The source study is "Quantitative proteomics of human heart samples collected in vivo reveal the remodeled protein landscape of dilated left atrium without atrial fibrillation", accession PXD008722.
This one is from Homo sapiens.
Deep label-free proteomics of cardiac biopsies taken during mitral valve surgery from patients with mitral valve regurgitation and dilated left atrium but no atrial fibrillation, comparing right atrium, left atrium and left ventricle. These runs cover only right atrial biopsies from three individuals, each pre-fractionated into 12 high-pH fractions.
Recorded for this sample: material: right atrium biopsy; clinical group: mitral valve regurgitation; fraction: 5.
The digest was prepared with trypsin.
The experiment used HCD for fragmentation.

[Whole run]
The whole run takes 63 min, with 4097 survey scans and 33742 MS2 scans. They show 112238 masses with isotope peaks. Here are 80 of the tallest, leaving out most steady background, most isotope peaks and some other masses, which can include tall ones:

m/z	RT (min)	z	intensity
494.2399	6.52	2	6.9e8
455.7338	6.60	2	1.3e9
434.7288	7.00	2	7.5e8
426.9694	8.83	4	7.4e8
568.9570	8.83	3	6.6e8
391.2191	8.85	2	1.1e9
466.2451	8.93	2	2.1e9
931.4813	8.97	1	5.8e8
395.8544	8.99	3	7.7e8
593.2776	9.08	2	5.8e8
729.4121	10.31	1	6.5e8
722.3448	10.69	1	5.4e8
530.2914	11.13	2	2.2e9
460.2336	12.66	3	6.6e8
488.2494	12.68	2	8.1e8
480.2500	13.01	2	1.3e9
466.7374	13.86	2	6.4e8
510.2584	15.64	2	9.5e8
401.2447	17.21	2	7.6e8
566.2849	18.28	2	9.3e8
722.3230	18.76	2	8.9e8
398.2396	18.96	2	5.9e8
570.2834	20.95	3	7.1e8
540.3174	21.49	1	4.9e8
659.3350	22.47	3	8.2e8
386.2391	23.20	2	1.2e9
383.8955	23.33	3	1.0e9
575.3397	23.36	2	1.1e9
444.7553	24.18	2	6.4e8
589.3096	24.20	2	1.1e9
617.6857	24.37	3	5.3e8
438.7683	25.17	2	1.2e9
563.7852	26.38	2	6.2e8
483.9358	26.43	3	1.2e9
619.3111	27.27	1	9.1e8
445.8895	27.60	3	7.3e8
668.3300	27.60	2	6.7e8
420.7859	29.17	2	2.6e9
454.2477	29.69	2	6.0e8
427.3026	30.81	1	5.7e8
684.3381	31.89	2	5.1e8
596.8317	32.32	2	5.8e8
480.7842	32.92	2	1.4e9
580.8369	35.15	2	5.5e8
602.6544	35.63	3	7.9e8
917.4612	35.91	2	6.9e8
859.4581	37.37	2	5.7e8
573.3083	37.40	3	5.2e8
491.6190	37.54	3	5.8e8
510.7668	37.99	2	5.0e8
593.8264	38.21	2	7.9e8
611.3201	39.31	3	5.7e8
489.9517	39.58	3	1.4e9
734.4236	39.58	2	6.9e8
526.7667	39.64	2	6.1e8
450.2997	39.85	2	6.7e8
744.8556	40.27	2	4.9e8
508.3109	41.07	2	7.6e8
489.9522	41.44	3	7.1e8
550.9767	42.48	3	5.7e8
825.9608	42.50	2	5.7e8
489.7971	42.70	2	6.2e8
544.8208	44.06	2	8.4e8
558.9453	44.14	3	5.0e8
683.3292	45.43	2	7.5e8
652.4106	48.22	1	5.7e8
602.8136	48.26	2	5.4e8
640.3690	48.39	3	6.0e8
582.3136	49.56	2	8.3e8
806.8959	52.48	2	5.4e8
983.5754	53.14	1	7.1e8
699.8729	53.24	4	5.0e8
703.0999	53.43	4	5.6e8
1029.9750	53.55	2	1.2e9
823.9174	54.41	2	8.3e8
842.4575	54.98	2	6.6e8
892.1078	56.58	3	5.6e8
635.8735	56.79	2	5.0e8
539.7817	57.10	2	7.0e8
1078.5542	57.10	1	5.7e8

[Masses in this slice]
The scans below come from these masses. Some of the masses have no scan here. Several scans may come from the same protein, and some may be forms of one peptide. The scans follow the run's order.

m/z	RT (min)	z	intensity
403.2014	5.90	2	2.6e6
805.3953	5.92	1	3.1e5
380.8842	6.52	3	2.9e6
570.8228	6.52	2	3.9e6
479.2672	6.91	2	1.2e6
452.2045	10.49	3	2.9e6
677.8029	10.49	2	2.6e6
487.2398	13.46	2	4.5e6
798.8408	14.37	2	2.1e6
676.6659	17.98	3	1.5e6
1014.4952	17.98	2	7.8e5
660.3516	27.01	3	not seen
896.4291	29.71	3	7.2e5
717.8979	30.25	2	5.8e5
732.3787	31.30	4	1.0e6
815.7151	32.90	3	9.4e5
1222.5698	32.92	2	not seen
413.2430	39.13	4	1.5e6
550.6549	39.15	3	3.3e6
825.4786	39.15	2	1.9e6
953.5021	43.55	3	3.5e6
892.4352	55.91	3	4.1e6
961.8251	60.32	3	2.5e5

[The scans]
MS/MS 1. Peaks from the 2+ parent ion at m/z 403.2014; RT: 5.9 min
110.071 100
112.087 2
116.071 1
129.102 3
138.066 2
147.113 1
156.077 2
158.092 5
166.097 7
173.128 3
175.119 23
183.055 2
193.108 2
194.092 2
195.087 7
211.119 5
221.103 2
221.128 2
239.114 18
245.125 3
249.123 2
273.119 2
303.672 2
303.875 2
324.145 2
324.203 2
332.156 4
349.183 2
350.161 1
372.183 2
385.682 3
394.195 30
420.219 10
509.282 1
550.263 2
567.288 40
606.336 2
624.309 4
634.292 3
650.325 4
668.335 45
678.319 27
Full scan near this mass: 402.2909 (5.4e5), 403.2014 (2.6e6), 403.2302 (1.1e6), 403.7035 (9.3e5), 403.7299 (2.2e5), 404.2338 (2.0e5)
Putative IDs:
- HTFASSR 99%
Fragment assignments: 110.07 is imm. H; 668.34 is y6; 567.29 is y5; 394.20 is precursor-H2O++; 175.12 is y1; 239.11 is b2; 420.22 is y4; 211.12 is a2; 158.09 is y1-NH3; 332.16 is y3-NH3; 650.33 is y6-H2O; 245.13 is y2-NH3; 112.09 is imm. R-NH3; 349.18 is y3; 550.26 is y5-NH3; 221.10 is b2-H2O; 221.13 is int TF-CO; 249.12 is int TF

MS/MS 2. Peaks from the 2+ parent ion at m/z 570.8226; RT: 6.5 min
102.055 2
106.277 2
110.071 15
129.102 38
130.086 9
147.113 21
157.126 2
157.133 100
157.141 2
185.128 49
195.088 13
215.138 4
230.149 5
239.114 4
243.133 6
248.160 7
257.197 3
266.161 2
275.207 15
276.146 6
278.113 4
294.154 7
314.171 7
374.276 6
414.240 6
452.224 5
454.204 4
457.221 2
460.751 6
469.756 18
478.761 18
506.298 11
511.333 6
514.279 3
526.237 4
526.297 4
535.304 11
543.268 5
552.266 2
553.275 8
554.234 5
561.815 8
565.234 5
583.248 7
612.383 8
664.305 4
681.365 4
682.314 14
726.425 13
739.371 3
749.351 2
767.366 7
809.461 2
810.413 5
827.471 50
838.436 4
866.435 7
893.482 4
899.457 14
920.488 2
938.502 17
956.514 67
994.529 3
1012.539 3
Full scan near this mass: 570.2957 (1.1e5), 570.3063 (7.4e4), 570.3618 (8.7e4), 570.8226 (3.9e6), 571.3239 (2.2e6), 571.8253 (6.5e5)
Putative IDs:
- ALETNTHVKK 99%
Fragment assignments: 157.13 is a2; 956.51 is y8; 827.47 is y7; 185.13 is b2; 129.10 is y1-H2O; 147.11 is y1; 469.76 is y8-H2O++; 478.76 is y8++; 938.50 is y8-H2O; 275.21 is y2; 110.07 is imm. H; 726.43 is y6; 535.30 is y9++; 130.09 is y1-NH3; 612.38 is y5; 561.82 is precursor-H2O++; 866.44 is b8; 767.37 is b7; 314.17 is b3; 414.24 is y7++; 374.28 is y3; 511.33 is y4; 243.13 is int LE; 452.22 is int NTHV; 526.30 is y9-H2O++; 239.11 is int TH; 215.14 is int LE-CO; 838.44 is a8; 454.20 is int TNTH; 994.53 is b9; 739.37 is a7; 257.20 is y2-H2O; 749.35 is b7-H2O; 809.46 is y7-H2O; 102.06 is imm. E

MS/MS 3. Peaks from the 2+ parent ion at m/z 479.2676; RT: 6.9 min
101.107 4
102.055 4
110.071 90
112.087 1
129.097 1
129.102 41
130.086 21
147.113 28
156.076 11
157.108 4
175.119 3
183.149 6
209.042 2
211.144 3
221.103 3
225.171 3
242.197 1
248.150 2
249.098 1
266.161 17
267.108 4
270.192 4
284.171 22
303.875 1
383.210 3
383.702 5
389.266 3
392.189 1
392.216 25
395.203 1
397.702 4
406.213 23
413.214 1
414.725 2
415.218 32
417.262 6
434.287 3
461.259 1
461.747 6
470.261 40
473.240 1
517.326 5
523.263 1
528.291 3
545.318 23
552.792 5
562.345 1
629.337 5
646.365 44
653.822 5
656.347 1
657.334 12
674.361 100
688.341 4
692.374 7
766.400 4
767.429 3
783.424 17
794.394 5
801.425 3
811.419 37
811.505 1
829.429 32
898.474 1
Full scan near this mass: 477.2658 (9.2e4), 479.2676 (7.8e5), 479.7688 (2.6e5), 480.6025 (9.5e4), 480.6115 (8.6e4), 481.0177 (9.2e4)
Putative IDs:
- RIFQEHK 99%
Fragment assignments: 674.36 is b5; 110.07 is imm. H; 646.37 is a5; 129.10 is y1-H2O; 470.26 is precursor-H2O++; 811.42 is b6; 147.11 is y1; 406.21 is b6++; 545.32 is b4; 284.17 is y2; 130.09 is y1-NH3; 783.42 is a6; 266.16 is y2-H2O; 657.33 is b5-NH3; 417.26 is b3; 794.39 is b6-NH3; 517.33 is a4; 688.34 is y5; 102.06 is imm. E; 267.11 is int EH; 101.11 is imm. K; 270.19 is b2; 397.70 is b6-NH3++; 528.29 is b4-NH3; 801.43 is y6; 389.27 is a3; 112.09 is imm. R-NH3; 413.21 is y3; 656.35 is b5-H2O; 395.20 is y3-H2O; 242.20 is a2; 249.10 is int EH-H2O; 523.26 is y4-H2O

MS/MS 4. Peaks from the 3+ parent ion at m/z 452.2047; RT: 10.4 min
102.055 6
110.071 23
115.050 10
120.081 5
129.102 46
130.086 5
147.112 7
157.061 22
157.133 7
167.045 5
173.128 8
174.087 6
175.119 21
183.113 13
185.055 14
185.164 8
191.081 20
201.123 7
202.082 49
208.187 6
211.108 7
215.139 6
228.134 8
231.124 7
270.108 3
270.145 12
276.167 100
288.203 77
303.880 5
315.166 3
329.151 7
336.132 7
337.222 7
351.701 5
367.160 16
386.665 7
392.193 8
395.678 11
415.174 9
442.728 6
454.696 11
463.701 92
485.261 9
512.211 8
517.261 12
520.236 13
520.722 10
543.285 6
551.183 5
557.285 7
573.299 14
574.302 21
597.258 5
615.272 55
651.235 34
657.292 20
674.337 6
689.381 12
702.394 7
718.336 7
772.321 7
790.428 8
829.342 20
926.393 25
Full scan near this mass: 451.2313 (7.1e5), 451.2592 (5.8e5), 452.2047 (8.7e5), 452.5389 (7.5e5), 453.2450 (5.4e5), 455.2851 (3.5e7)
Putative IDs:
- SNLNPGDHEDTR 99%
Fragment assignments: 276.17 is y2; 463.70 is y8++; 202.08 is b2; 651.24 is int PGDHED; 926.39 is y8; 110.07 is imm. H; 175.12 is y1; 829.34 is y7; 657.29 is y5; 185.06 is b2-NH3; 520.24 is y4; 454.70 is y8-H2O++; 520.72 is y9++; 415.17 is y7++; 228.13 is int NL; 512.21 is y9-NH3++; 772.32 is y6; 329.15 is y5++; 386.67 is y6++; 102.06 is imm. E; 174.09 is a2; 315.17 is b3; 270.11 is int PGD

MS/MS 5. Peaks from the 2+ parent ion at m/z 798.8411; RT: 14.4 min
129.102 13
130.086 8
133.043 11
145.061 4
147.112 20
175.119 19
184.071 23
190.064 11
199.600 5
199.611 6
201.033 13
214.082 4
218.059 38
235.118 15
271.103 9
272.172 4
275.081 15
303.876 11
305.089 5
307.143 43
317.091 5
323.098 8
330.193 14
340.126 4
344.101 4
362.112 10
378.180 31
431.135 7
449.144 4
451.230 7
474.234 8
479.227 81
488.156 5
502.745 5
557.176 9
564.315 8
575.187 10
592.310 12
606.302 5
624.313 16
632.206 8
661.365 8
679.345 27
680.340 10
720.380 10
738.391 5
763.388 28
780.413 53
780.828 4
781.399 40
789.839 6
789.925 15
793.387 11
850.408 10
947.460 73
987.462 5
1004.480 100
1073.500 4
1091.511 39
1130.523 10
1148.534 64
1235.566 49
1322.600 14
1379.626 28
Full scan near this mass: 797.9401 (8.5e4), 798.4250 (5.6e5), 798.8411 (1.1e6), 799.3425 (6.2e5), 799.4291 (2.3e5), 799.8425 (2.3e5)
Putative IDs:
- GC[+57.0215]GSSGSGPGNSITAC[+57.0215]K 99%
Fragment assignments: 1004.48 is y10; 479.23 is y4; 947.46 is y9; 1148.53 is y12; 1235.57 is y13; 307.14 is y2; 1091.51 is y11; 218.06 is b2; 378.18 is y3; 1379.63 is y15; 679.35 is y6; 147.11 is y1; 275.08 is b3; 1322.60 is y14; 129.10 is y1-H2O; 592.31 is y5; 190.06 is a2; 133.04 is imm. C(cam); 793.39 is y7; 575.19 is b7-H2O; 850.41 is y8; 1130.52 is y12-H2O; 362.11 is b4; 474.23 is y9++; 130.09 is y1-NH3; 632.21 is b8-H2O; 431.14 is b5-H2O; 789.84 is precursor-H2O++; 502.75 is y10++; 305.09 is int C[+57.0215]GS; 488.16 is b6-H2O; 987.46 is y10-NH3; 344.10 is b4-H2O; 449.14 is b5; 1073.50 is y11-H2O; 145.06 is int GS

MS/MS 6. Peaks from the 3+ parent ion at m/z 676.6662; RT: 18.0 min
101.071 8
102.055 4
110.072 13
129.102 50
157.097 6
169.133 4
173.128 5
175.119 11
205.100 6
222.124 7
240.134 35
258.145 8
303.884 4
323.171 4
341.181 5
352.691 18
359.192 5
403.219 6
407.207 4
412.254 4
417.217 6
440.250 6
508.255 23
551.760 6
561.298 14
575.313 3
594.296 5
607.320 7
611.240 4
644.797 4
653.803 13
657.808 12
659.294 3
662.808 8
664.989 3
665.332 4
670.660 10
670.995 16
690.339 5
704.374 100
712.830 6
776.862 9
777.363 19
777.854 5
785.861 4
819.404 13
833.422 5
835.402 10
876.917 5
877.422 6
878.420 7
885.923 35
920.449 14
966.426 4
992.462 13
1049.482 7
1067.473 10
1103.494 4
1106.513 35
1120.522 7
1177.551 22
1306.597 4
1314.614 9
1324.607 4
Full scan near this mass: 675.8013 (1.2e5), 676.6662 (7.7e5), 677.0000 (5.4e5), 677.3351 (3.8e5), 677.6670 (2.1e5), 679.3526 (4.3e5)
Putative IDs:
- EKTVQQHAGETDPVTTMR 99%
Fragment assignments: 704.37 is y6; 1106.51 is y10; 240.13 is b2-H2O; 885.92 is y16++; 508.26 is y4; 1177.55 is y11; 352.69 is y6++; 671.00 is precursor-NH3+++; 920.45 is y8; 110.07 is imm. H; 819.40 is y7; 653.80 is b12-H2O++; 657.81 is y12++; 175.12 is y1; 670.66 is precursor-H2O+++; 835.40 is y15++; 1314.61 is y12; 776.86 is y14-H2O++; 662.81 is b12++; 258.15 is b2; 101.07 is imm. Q; 607.32 is y5; 1049.48 is y9; 877.42 is y16-H2O++ M+1; 440.25 is b4-H2O; 712.83 is y13-H2O++; 417.22 is b7-H2O++; 359.19 is b3; 876.92 is y16-H2O++; 341.18 is b3-H2O; 833.42 is b7-H2O; 785.86 is y14++; 1306.60 is b12-H2O; 407.21 is y3; 1324.61 is b12; 102.06 is a1

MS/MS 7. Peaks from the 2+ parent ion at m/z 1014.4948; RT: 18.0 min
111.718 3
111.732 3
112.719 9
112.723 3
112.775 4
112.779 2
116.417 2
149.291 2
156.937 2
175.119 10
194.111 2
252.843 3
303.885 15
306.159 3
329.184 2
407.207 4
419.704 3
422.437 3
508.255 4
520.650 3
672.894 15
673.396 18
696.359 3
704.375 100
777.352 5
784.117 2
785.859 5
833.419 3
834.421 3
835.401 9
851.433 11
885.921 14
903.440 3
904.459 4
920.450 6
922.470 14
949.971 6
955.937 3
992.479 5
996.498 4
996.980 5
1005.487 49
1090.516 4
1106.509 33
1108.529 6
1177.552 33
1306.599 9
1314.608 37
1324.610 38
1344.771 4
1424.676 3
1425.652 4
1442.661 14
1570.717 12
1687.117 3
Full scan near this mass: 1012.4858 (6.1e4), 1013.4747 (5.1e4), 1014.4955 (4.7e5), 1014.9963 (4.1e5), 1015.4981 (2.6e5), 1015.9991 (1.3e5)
The same neutral mass as scan 6, in a different charge state and at about the same time. The peaks in common include scan 6's y6, y8, y10, y11, y12, y14++, y15++ and y16++.
Putative IDs:
- EKTVQQHAGETDPVTTMR 99%
Fragment assignments: 704.38 is y6; 1005.49 is precursor-H2O++; 1324.61 is b12; 1314.61 is y12; 1177.55 is y11; 1106.51 is y10; 922.47 is b8; 1442.66 is y13; 885.92 is y16++; 1570.72 is y14; 851.43 is b7; 175.12 is y1; 1306.60 is b12-H2O; 835.40 is y15++; 920.45 is y8; 949.97 is y17++; 1108.53 is b10; 785.86 is y14++; 777.35 is y14-NH3++; 508.26 is y4; 407.21 is y3; 1090.52 is b10-H2O; 1425.65 is y13-NH3; 904.46 is b8-H2O; 696.36 is b6-H2O; 306.16 is y2; 834.42 is b7-H2O M+1; 833.42 is b7-H2O; 329.18 is int TVQ

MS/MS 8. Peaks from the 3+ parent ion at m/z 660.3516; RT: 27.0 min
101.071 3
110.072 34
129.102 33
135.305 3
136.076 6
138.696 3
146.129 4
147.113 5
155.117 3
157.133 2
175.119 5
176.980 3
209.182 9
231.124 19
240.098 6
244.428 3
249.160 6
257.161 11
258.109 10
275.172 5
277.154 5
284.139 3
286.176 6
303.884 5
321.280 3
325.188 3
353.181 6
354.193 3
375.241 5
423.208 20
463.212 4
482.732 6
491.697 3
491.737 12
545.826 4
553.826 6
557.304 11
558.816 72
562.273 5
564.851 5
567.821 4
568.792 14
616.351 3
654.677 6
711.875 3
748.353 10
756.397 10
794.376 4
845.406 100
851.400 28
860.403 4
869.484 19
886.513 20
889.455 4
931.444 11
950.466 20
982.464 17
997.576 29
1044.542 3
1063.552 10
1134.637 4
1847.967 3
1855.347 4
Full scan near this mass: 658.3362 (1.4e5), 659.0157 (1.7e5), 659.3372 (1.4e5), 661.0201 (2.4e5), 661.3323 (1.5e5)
Putative IDs:
- RITADQALKHPWVC[+57.0215]QR 99%
Fragment assignments: 845.41 is y6; 558.82 is b10-H2O++; 110.07 is imm. H; 997.58 is b9; 423.21 is y6++; 869.48 is b8; 982.46 is y7; 491.74 is y7++; 557.30 is b5; 756.40 is b7; 748.35 is y5; 286.18 is int ITA; 654.68 is precursor-NH3+++; 175.12 is y1; 562.27 is y4; 1134.64 is b10; 463.21 is y3; 567.82 is b10++; 284.14 is int PW; 616.35 is b11++; 711.88 is y11++; 101.07 is imm. Q

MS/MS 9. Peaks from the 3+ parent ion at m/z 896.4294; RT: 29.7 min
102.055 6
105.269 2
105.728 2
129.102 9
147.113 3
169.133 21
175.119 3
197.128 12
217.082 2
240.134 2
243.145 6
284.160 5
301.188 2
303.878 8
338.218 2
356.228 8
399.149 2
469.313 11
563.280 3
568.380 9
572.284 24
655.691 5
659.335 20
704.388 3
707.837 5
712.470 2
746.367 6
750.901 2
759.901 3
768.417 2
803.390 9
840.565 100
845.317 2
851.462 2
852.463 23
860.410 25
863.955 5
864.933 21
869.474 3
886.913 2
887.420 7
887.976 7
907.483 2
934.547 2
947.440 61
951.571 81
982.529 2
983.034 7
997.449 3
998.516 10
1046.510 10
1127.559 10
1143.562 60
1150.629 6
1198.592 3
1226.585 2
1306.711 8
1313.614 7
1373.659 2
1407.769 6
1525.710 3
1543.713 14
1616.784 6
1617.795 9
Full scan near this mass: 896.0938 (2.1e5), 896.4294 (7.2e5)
Putative IDs:
- NKIIVDDAEEADTEPVSGGSPSQAEK picked at isotope +1 99%
Fragment assignments: 947.44 is y10; 1143.56 is y12; 860.41 is y9; 572.28 is y12++; 852.46 is b8-H2O M+1; 169.13 is int PV-CO; 659.34 is y6; 1543.71 is b14; 197.13 is int PV; 469.31 is b4; 998.52 is b9; 1127.56 is b10; 1046.51 is y11; 129.10 is y1-H2O; 803.39 is y8; 568.38 is b5; 356.23 is b3; 1313.61 is b12; 102.06 is imm. E; 746.37 is y7; 243.15 is b2; 284.16 is int PVS; 707.84 is b13++; 869.47 is b8; 147.11 is y1; 1198.59 is b11; 1525.71 is b14-H2O; 563.28 is y12-H2O++; 338.22 is b3-H2O; 1373.66 is y14; 851.46 is b8-H2O; 217.08 is int DT

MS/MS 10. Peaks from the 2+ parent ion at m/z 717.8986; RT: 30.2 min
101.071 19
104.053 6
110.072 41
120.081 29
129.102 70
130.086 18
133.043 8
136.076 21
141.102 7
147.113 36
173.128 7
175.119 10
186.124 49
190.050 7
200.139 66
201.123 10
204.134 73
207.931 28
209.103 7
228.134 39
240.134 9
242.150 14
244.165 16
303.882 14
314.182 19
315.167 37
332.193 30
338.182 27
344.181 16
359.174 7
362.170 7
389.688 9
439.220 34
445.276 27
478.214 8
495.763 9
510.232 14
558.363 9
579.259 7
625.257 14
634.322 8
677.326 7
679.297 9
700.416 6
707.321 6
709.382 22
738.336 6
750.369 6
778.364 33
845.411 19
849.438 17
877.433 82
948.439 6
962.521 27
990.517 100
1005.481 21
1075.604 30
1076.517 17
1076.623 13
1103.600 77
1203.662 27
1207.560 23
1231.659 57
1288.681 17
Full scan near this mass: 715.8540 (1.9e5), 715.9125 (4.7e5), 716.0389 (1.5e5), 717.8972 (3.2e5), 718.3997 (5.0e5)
Putative IDs:
- RAYQC[+57.0215]VVLLQGK 99%
Fragment assignments: 990.52 is b8; 877.43 is b7; 1103.60 is b9; 204.13 is y2; 129.10 is y1-H2O; 1231.66 is b10; 186.12 is y2-H2O; 315.17 is y3-NH3; 147.11 is y1; 439.22 is b7++; 778.36 is b6; 1075.60 is a9; 332.19 is y3; 1203.66 is a10; 445.28 is y4; 962.52 is a8; 709.38 is precursor-NH3++; 136.08 is imm. Y; 314.18 is y3-H2O; 101.07 is imm. Q; 130.09 is y1-NH3; 1288.68 is b11; 849.44 is a7; 242.15 is int LQ; 558.36 is y5; 679.30 is b5; 389.69 is b6++; 495.76 is b8++; 133.04 is imm. C(cam); 359.17 is int C[+57.0215]VV; 750.37 is a6

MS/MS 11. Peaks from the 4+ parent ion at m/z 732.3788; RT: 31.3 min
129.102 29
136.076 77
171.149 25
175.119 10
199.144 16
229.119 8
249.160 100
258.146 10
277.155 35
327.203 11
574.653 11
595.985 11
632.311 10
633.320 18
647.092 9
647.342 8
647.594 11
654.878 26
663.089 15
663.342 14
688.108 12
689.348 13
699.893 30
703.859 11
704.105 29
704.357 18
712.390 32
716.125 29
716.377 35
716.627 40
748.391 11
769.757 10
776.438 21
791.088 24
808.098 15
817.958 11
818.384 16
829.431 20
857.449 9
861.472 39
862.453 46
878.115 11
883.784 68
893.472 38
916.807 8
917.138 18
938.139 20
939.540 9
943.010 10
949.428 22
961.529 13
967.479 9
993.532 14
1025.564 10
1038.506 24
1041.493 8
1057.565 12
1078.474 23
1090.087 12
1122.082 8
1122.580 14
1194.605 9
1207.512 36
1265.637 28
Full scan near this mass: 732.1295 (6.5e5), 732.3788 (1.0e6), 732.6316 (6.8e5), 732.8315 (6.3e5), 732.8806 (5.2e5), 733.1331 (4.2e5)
Putative IDs:
- LYYDKEQTVSM[+15.9949]KDNVRPLQQLGQR picked at isotope +1 99%
Fragment assignments: 249.16 is a2; 136.08 is imm. Y; 883.78 is y22+++; 716.63 is precursor-CH4SO++++ M+2; 861.47 is y15-CH4SO++; 893.47 is y15++; 716.38 is precursor-CH4SO++++ M+1; 277.16 is b2; 712.39 is y12++; 704.11 is y23++++ M+1; 716.13 is precursor-CH4SO++++; 654.88 is y11++; 791.09 is y20+++; 776.44 is y13++; 829.43 is y21+++; 938.14 is y23+++; 704.36 is y23++++ M+2; 663.09 is y22++++; 663.34 is y22++++ M+1; 1122.58 is y19++ M+1; 993.53 is y17++; 961.53 is y17-CH4SO++; 1057.57 is y18++; 1090.09 is y19-CH4SO++; 703.86 is y23++++; 595.99 is y15+++; 748.39 is y19+++; 943.01 is y16++; 175.12 is y1; 1025.56 is y18-CH4SO++; 258.15 is int KE; 939.54 is y8; 1041.49 is b8; 1122.08 is y19++

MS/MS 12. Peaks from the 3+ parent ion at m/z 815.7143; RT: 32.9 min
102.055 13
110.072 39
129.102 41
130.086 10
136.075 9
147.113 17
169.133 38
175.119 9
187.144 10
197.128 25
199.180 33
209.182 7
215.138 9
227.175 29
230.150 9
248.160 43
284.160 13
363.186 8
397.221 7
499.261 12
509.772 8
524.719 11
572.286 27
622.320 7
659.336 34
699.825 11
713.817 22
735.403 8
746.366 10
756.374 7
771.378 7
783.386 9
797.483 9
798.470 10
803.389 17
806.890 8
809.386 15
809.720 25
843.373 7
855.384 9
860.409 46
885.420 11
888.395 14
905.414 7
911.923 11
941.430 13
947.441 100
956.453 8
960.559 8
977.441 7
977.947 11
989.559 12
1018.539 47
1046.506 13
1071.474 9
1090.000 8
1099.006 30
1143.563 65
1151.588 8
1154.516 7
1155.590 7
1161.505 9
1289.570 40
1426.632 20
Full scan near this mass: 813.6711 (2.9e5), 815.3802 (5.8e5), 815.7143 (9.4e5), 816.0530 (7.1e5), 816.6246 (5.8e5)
Putative IDs:
- IIVDDAEEADTEPVSGGSPSQAEK picked at isotope +1 99%
Fragment assignments: 947.44 is y10; 1143.56 is y12; 860.41 is y9; 129.10 is y1-H2O; 169.13 is int PV-CO; 659.34 is y6; 199.18 is a2; 227.18 is b2; 572.29 is y12++; 197.13 is int PV; 147.11 is y1; 803.39 is y8; 1046.51 is y11; 284.16 is int PVS; 102.06 is imm. E; 885.42 is b8; 130.09 is y1-NH3; 746.37 is y7; 1071.47 is b10; 956.45 is b9; 756.37 is b7; 1154.52 is b11-H2O

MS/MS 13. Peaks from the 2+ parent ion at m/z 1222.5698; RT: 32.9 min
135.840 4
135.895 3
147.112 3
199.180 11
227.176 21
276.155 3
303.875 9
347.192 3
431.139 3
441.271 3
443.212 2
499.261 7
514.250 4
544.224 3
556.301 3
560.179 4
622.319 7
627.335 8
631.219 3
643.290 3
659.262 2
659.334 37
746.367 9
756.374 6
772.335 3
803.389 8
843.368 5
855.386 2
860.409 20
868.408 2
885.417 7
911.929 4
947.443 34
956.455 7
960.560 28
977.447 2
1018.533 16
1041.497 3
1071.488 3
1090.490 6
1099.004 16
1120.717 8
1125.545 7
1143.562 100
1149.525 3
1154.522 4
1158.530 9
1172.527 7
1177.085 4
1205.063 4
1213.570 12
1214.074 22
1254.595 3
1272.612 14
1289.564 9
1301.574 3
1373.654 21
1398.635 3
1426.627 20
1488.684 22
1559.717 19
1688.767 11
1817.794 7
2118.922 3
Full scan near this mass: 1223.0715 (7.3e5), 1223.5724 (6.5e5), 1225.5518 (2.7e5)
Putative IDs:
- IIVDDAEEADTEPVSGGSPSQAEK 99%
Fragment assignments: 1143.56 is y12; 659.33 is y6; 947.44 is y10; 1488.68 is y15; 1214.07 is precursor-H2O++ M+1; 227.18 is b2; 1373.65 is y14; 860.41 is y9; 1559.72 is y16; 1272.61 is y13; 1213.57 is precursor-H2O++; 1688.77 is y17; 199.18 is a2; 746.37 is y7; 627.34 is b6; 803.39 is y8; 956.46 is b9; 885.42 is b8; 1172.53 is b11; 1817.79 is y18; 1125.55 is y12-H2O; 756.37 is b7; 1154.52 is b11-H2O; 276.16 is y2; 347.19 is y3; 1254.60 is y13-H2O; 441.27 is b4; 1398.64 is b13; 556.30 is b5; 1301.57 is b12; 147.11 is y1; 431.14 is int DDAE; 1071.49 is b10; 443.21 is int IVDD

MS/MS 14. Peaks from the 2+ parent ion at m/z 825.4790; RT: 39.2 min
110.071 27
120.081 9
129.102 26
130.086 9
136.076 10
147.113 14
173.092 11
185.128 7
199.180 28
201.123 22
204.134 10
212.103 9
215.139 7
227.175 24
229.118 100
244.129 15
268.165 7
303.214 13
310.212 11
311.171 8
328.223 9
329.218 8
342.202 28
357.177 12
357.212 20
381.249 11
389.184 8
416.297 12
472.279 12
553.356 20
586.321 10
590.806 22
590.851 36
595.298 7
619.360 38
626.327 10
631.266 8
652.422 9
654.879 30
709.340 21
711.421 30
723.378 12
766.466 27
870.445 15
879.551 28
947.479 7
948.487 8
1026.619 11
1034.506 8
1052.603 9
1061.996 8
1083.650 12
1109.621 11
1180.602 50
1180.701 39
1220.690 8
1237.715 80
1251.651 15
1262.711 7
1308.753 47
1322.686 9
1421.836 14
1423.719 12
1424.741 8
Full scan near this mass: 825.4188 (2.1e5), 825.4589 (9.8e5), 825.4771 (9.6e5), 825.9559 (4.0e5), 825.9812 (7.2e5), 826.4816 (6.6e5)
Putative IDs:
- VEIAGPGFINVHLRK 99%
Fragment assignments: 229.12 is b2; 1237.72 is y11; 1308.75 is y12; 1180.70 is y10; 619.36 is y11++; 590.85 is y10++; 654.88 is y12++; 711.42 is y13++; 879.55 is y7; 342.20 is b3; 110.07 is imm. H; 766.47 is y6; 129.10 is y1-H2O; 201.12 is a2; 553.36 is y4; 1421.84 is y13; 147.11 is y1; 303.21 is y2; 1083.65 is y9; 416.30 is y3; 1026.62 is y8; 130.09 is y1-NH3; 120.08 is imm. F; 212.10 is int GPG; 652.42 is y5; 1220.69 is y11-NH3; 185.13 is int IA

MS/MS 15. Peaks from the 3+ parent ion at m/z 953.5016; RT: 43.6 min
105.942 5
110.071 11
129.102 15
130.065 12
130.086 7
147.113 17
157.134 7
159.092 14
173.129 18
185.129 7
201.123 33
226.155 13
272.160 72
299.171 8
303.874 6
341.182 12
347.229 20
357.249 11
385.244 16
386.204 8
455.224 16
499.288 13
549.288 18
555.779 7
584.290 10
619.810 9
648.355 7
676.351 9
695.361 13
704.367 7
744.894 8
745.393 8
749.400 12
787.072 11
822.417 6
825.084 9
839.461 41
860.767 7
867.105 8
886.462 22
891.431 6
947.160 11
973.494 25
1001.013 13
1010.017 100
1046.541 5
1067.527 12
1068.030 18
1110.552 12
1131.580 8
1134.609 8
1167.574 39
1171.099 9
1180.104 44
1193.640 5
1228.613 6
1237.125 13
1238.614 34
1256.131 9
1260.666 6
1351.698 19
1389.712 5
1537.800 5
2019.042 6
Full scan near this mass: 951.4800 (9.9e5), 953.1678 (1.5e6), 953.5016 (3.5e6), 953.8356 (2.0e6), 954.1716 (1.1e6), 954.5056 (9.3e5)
Putative IDs:
- SLAINPKDPPTWSVLAGHSHTVSDSIK picked at isotope +1 99%
Fragment assignments: 1010.02 is y19++; 272.16 is b3; 1180.10 is y22++; 839.46 is b8; 1167.57 is y11; 1238.61 is y12; 201.12 is b2; 973.49 is y9; 886.46 is y8; 347.23 is y3; 1351.70 is y13; 173.13 is a2; 1068.03 is y20++ M+1; 549.29 is y5; 147.11 is y1; 455.22 is int NPKD; 385.24 is b4; 129.10 is y1-H2O; 159.09 is imm. W; 226.16 is int PK; 1237.13 is y23++; 695.36 is b13-H2O++; 499.29 is b5; 1001.01 is y19-H2O++; 1110.55 is y10; 1067.53 is y20++; 749.40 is y7; 341.18 is int PKD; 110.07 is imm. H; 947.16 is precursor-H2O+++; 357.25 is a4; 584.29 is y11++; 1171.10 is y22-H2O++; 1256.13 is b24++; 619.81 is y12++; 676.35 is y13++; 1131.58 is y21++; 1134.61 is b11; 299.17 is int AIN; 745.39 is b14-NH3++; 744.89 is b14-H2O++; 157.13 is int LA-CO; 130.09 is y1-NH3; 185.13 is int LA; 555.78 is y10++; 704.37 is b13++; 648.36 is y6; 2019.04 is y19; 1228.61 is y23-NH3++; 1389.71 is b13-H2O; 1537.80 is y15; 1046.54 is b20-NH3++

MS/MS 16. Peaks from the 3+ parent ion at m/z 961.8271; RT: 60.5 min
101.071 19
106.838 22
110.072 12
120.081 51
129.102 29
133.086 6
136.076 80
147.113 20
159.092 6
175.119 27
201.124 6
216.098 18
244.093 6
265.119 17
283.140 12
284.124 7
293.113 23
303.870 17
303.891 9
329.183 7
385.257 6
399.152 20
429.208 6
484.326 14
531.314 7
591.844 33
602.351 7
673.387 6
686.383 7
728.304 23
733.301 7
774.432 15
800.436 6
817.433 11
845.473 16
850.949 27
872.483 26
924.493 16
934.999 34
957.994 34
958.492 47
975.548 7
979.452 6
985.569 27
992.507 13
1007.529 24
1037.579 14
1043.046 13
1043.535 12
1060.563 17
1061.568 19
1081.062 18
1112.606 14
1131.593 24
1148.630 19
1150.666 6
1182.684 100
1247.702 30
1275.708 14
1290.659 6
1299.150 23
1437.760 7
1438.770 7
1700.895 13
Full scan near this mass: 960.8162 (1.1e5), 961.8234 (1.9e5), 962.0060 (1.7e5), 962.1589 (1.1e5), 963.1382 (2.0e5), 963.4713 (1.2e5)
Putative IDs: no reliable match

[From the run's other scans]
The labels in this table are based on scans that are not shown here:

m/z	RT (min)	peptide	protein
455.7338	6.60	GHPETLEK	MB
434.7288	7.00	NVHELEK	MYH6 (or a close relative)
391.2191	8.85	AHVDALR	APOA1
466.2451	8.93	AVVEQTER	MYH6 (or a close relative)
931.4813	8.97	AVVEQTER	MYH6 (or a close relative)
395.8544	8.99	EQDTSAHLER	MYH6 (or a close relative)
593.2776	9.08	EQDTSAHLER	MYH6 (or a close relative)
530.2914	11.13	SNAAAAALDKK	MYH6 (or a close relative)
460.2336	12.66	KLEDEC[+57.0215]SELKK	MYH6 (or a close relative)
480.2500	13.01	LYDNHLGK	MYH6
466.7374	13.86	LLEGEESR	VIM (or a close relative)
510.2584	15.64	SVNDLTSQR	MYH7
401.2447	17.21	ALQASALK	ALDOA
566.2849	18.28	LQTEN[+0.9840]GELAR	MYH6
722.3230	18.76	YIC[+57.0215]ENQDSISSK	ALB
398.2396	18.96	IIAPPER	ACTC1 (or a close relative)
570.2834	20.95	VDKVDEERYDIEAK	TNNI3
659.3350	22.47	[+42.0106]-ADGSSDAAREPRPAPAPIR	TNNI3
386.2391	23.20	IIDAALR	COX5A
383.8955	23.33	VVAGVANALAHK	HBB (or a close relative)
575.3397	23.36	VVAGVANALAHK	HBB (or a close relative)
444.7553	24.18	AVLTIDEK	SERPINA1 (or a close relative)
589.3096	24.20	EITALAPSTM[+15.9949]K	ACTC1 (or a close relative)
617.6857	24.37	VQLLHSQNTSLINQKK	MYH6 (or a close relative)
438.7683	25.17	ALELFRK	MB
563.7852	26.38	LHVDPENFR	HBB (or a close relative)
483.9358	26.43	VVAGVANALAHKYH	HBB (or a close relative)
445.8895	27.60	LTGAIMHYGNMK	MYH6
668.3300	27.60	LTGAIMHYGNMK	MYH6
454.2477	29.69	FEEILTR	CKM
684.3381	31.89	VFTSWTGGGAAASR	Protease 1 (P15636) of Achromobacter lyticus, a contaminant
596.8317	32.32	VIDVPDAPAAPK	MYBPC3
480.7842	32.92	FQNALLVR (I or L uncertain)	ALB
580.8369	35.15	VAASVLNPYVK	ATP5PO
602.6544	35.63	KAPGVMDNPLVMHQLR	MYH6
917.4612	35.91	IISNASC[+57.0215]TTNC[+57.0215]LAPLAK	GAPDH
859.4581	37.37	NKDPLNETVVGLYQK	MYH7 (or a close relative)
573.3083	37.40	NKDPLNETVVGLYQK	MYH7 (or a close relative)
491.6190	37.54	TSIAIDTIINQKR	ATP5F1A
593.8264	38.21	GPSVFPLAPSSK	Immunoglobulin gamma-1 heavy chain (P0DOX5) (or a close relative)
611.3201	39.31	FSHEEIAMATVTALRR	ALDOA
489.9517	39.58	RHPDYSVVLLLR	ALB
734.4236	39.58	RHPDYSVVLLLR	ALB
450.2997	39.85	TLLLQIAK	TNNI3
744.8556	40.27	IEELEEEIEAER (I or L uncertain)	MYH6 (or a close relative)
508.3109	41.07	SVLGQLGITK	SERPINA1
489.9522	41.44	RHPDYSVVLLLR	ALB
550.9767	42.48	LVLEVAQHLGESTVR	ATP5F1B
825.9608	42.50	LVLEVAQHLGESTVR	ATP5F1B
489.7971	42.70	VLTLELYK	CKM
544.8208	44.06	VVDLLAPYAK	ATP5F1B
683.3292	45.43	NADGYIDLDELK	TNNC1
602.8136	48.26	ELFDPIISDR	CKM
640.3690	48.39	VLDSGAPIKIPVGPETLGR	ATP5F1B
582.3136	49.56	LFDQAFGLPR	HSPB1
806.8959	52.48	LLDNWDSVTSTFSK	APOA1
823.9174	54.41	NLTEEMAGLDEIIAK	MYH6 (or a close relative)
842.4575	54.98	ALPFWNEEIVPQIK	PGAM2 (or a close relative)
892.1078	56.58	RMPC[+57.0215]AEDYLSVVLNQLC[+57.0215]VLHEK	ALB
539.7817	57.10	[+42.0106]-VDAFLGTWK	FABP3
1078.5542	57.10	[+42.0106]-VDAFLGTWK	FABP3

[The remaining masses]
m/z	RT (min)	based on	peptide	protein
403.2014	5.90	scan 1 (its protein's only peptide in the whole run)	HTFASSR	FSD2 (rests on one peptide)
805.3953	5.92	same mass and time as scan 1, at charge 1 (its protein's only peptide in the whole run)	HTFASSR	FSD2 (rests on one peptide)
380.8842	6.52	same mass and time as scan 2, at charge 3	ALETNTHVKK	TMOD2
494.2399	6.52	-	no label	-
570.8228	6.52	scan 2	ALETNTHVKK	TMOD2
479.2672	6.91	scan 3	RIFQEHK	TLN2
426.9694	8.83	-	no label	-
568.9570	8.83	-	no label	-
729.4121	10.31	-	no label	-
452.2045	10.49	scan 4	SNLNPGDHEDTR	SPHKAP
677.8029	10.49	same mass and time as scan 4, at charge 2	SNLNPGDHEDTR	SPHKAP
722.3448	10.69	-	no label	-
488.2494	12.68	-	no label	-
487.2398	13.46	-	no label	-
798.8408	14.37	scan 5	GC[+57.0215]GSSGSGPGNSITAC[+57.0215]K	SPHKAP
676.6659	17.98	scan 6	EKTVQQHAGETDPVTTMR	HAGH
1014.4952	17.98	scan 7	EKTVQQHAGETDPVTTMR	HAGH
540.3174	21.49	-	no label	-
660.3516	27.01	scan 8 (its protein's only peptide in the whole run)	RITADQALKHPWVC[+57.0215]QR	CAMK2G (rests on one peptide)
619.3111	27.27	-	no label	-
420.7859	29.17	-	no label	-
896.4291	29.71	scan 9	NKIIVDDAEEADTEPVSGGSPSQAEK picked at isotope +1	SPHKAP
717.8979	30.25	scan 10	RAYQC[+57.0215]VVLLQGK	RARS1
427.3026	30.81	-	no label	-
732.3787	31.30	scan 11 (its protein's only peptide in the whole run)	LYYDKEQTVSM[+15.9949]KDNVRPLQQLGQR picked at isotope +1	CA4 (rests on one peptide)
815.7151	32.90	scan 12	IIVDDAEEADTEPVSGGSPSQAEK picked at isotope +1	SPHKAP
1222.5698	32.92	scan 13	IIVDDAEEADTEPVSGGSPSQAEK	SPHKAP
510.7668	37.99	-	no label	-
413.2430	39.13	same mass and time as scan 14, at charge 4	VEIAGPGFINVHLRK	RARS1
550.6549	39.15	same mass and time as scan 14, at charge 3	VEIAGPGFINVHLRK	RARS1
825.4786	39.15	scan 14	VEIAGPGFINVHLRK	RARS1
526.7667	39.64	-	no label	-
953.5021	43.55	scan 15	SLAINPKDPPTWSVLAGHSHTVSDSIK picked at isotope +1	TLN2
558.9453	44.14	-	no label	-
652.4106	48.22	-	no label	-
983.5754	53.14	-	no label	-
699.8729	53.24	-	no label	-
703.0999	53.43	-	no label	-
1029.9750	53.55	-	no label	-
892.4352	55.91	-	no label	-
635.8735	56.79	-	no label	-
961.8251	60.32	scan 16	no label	-

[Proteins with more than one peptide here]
- Scans 3 and 15: 2 peptides of Talin-2 (TLN2, Q9Y4G6). These scans cover residues 281-287 and 1621-1647 of its 2542 residues.
- Scans 4, 5, 9, 12 and 13: 4 peptides of A-kinase anchor protein SPHKAP (SPHKAP, Q2M3C7). These scans cover residues 29-45, 364-375 and 1321-1346 of its 1700 residues.
- Scans 10 and 14: 2 peptides of Arginine--tRNA ligase, cytoplasmic (RARS1, P54136). These scans cover residues 154-168 and 289-300 of its 660 residues.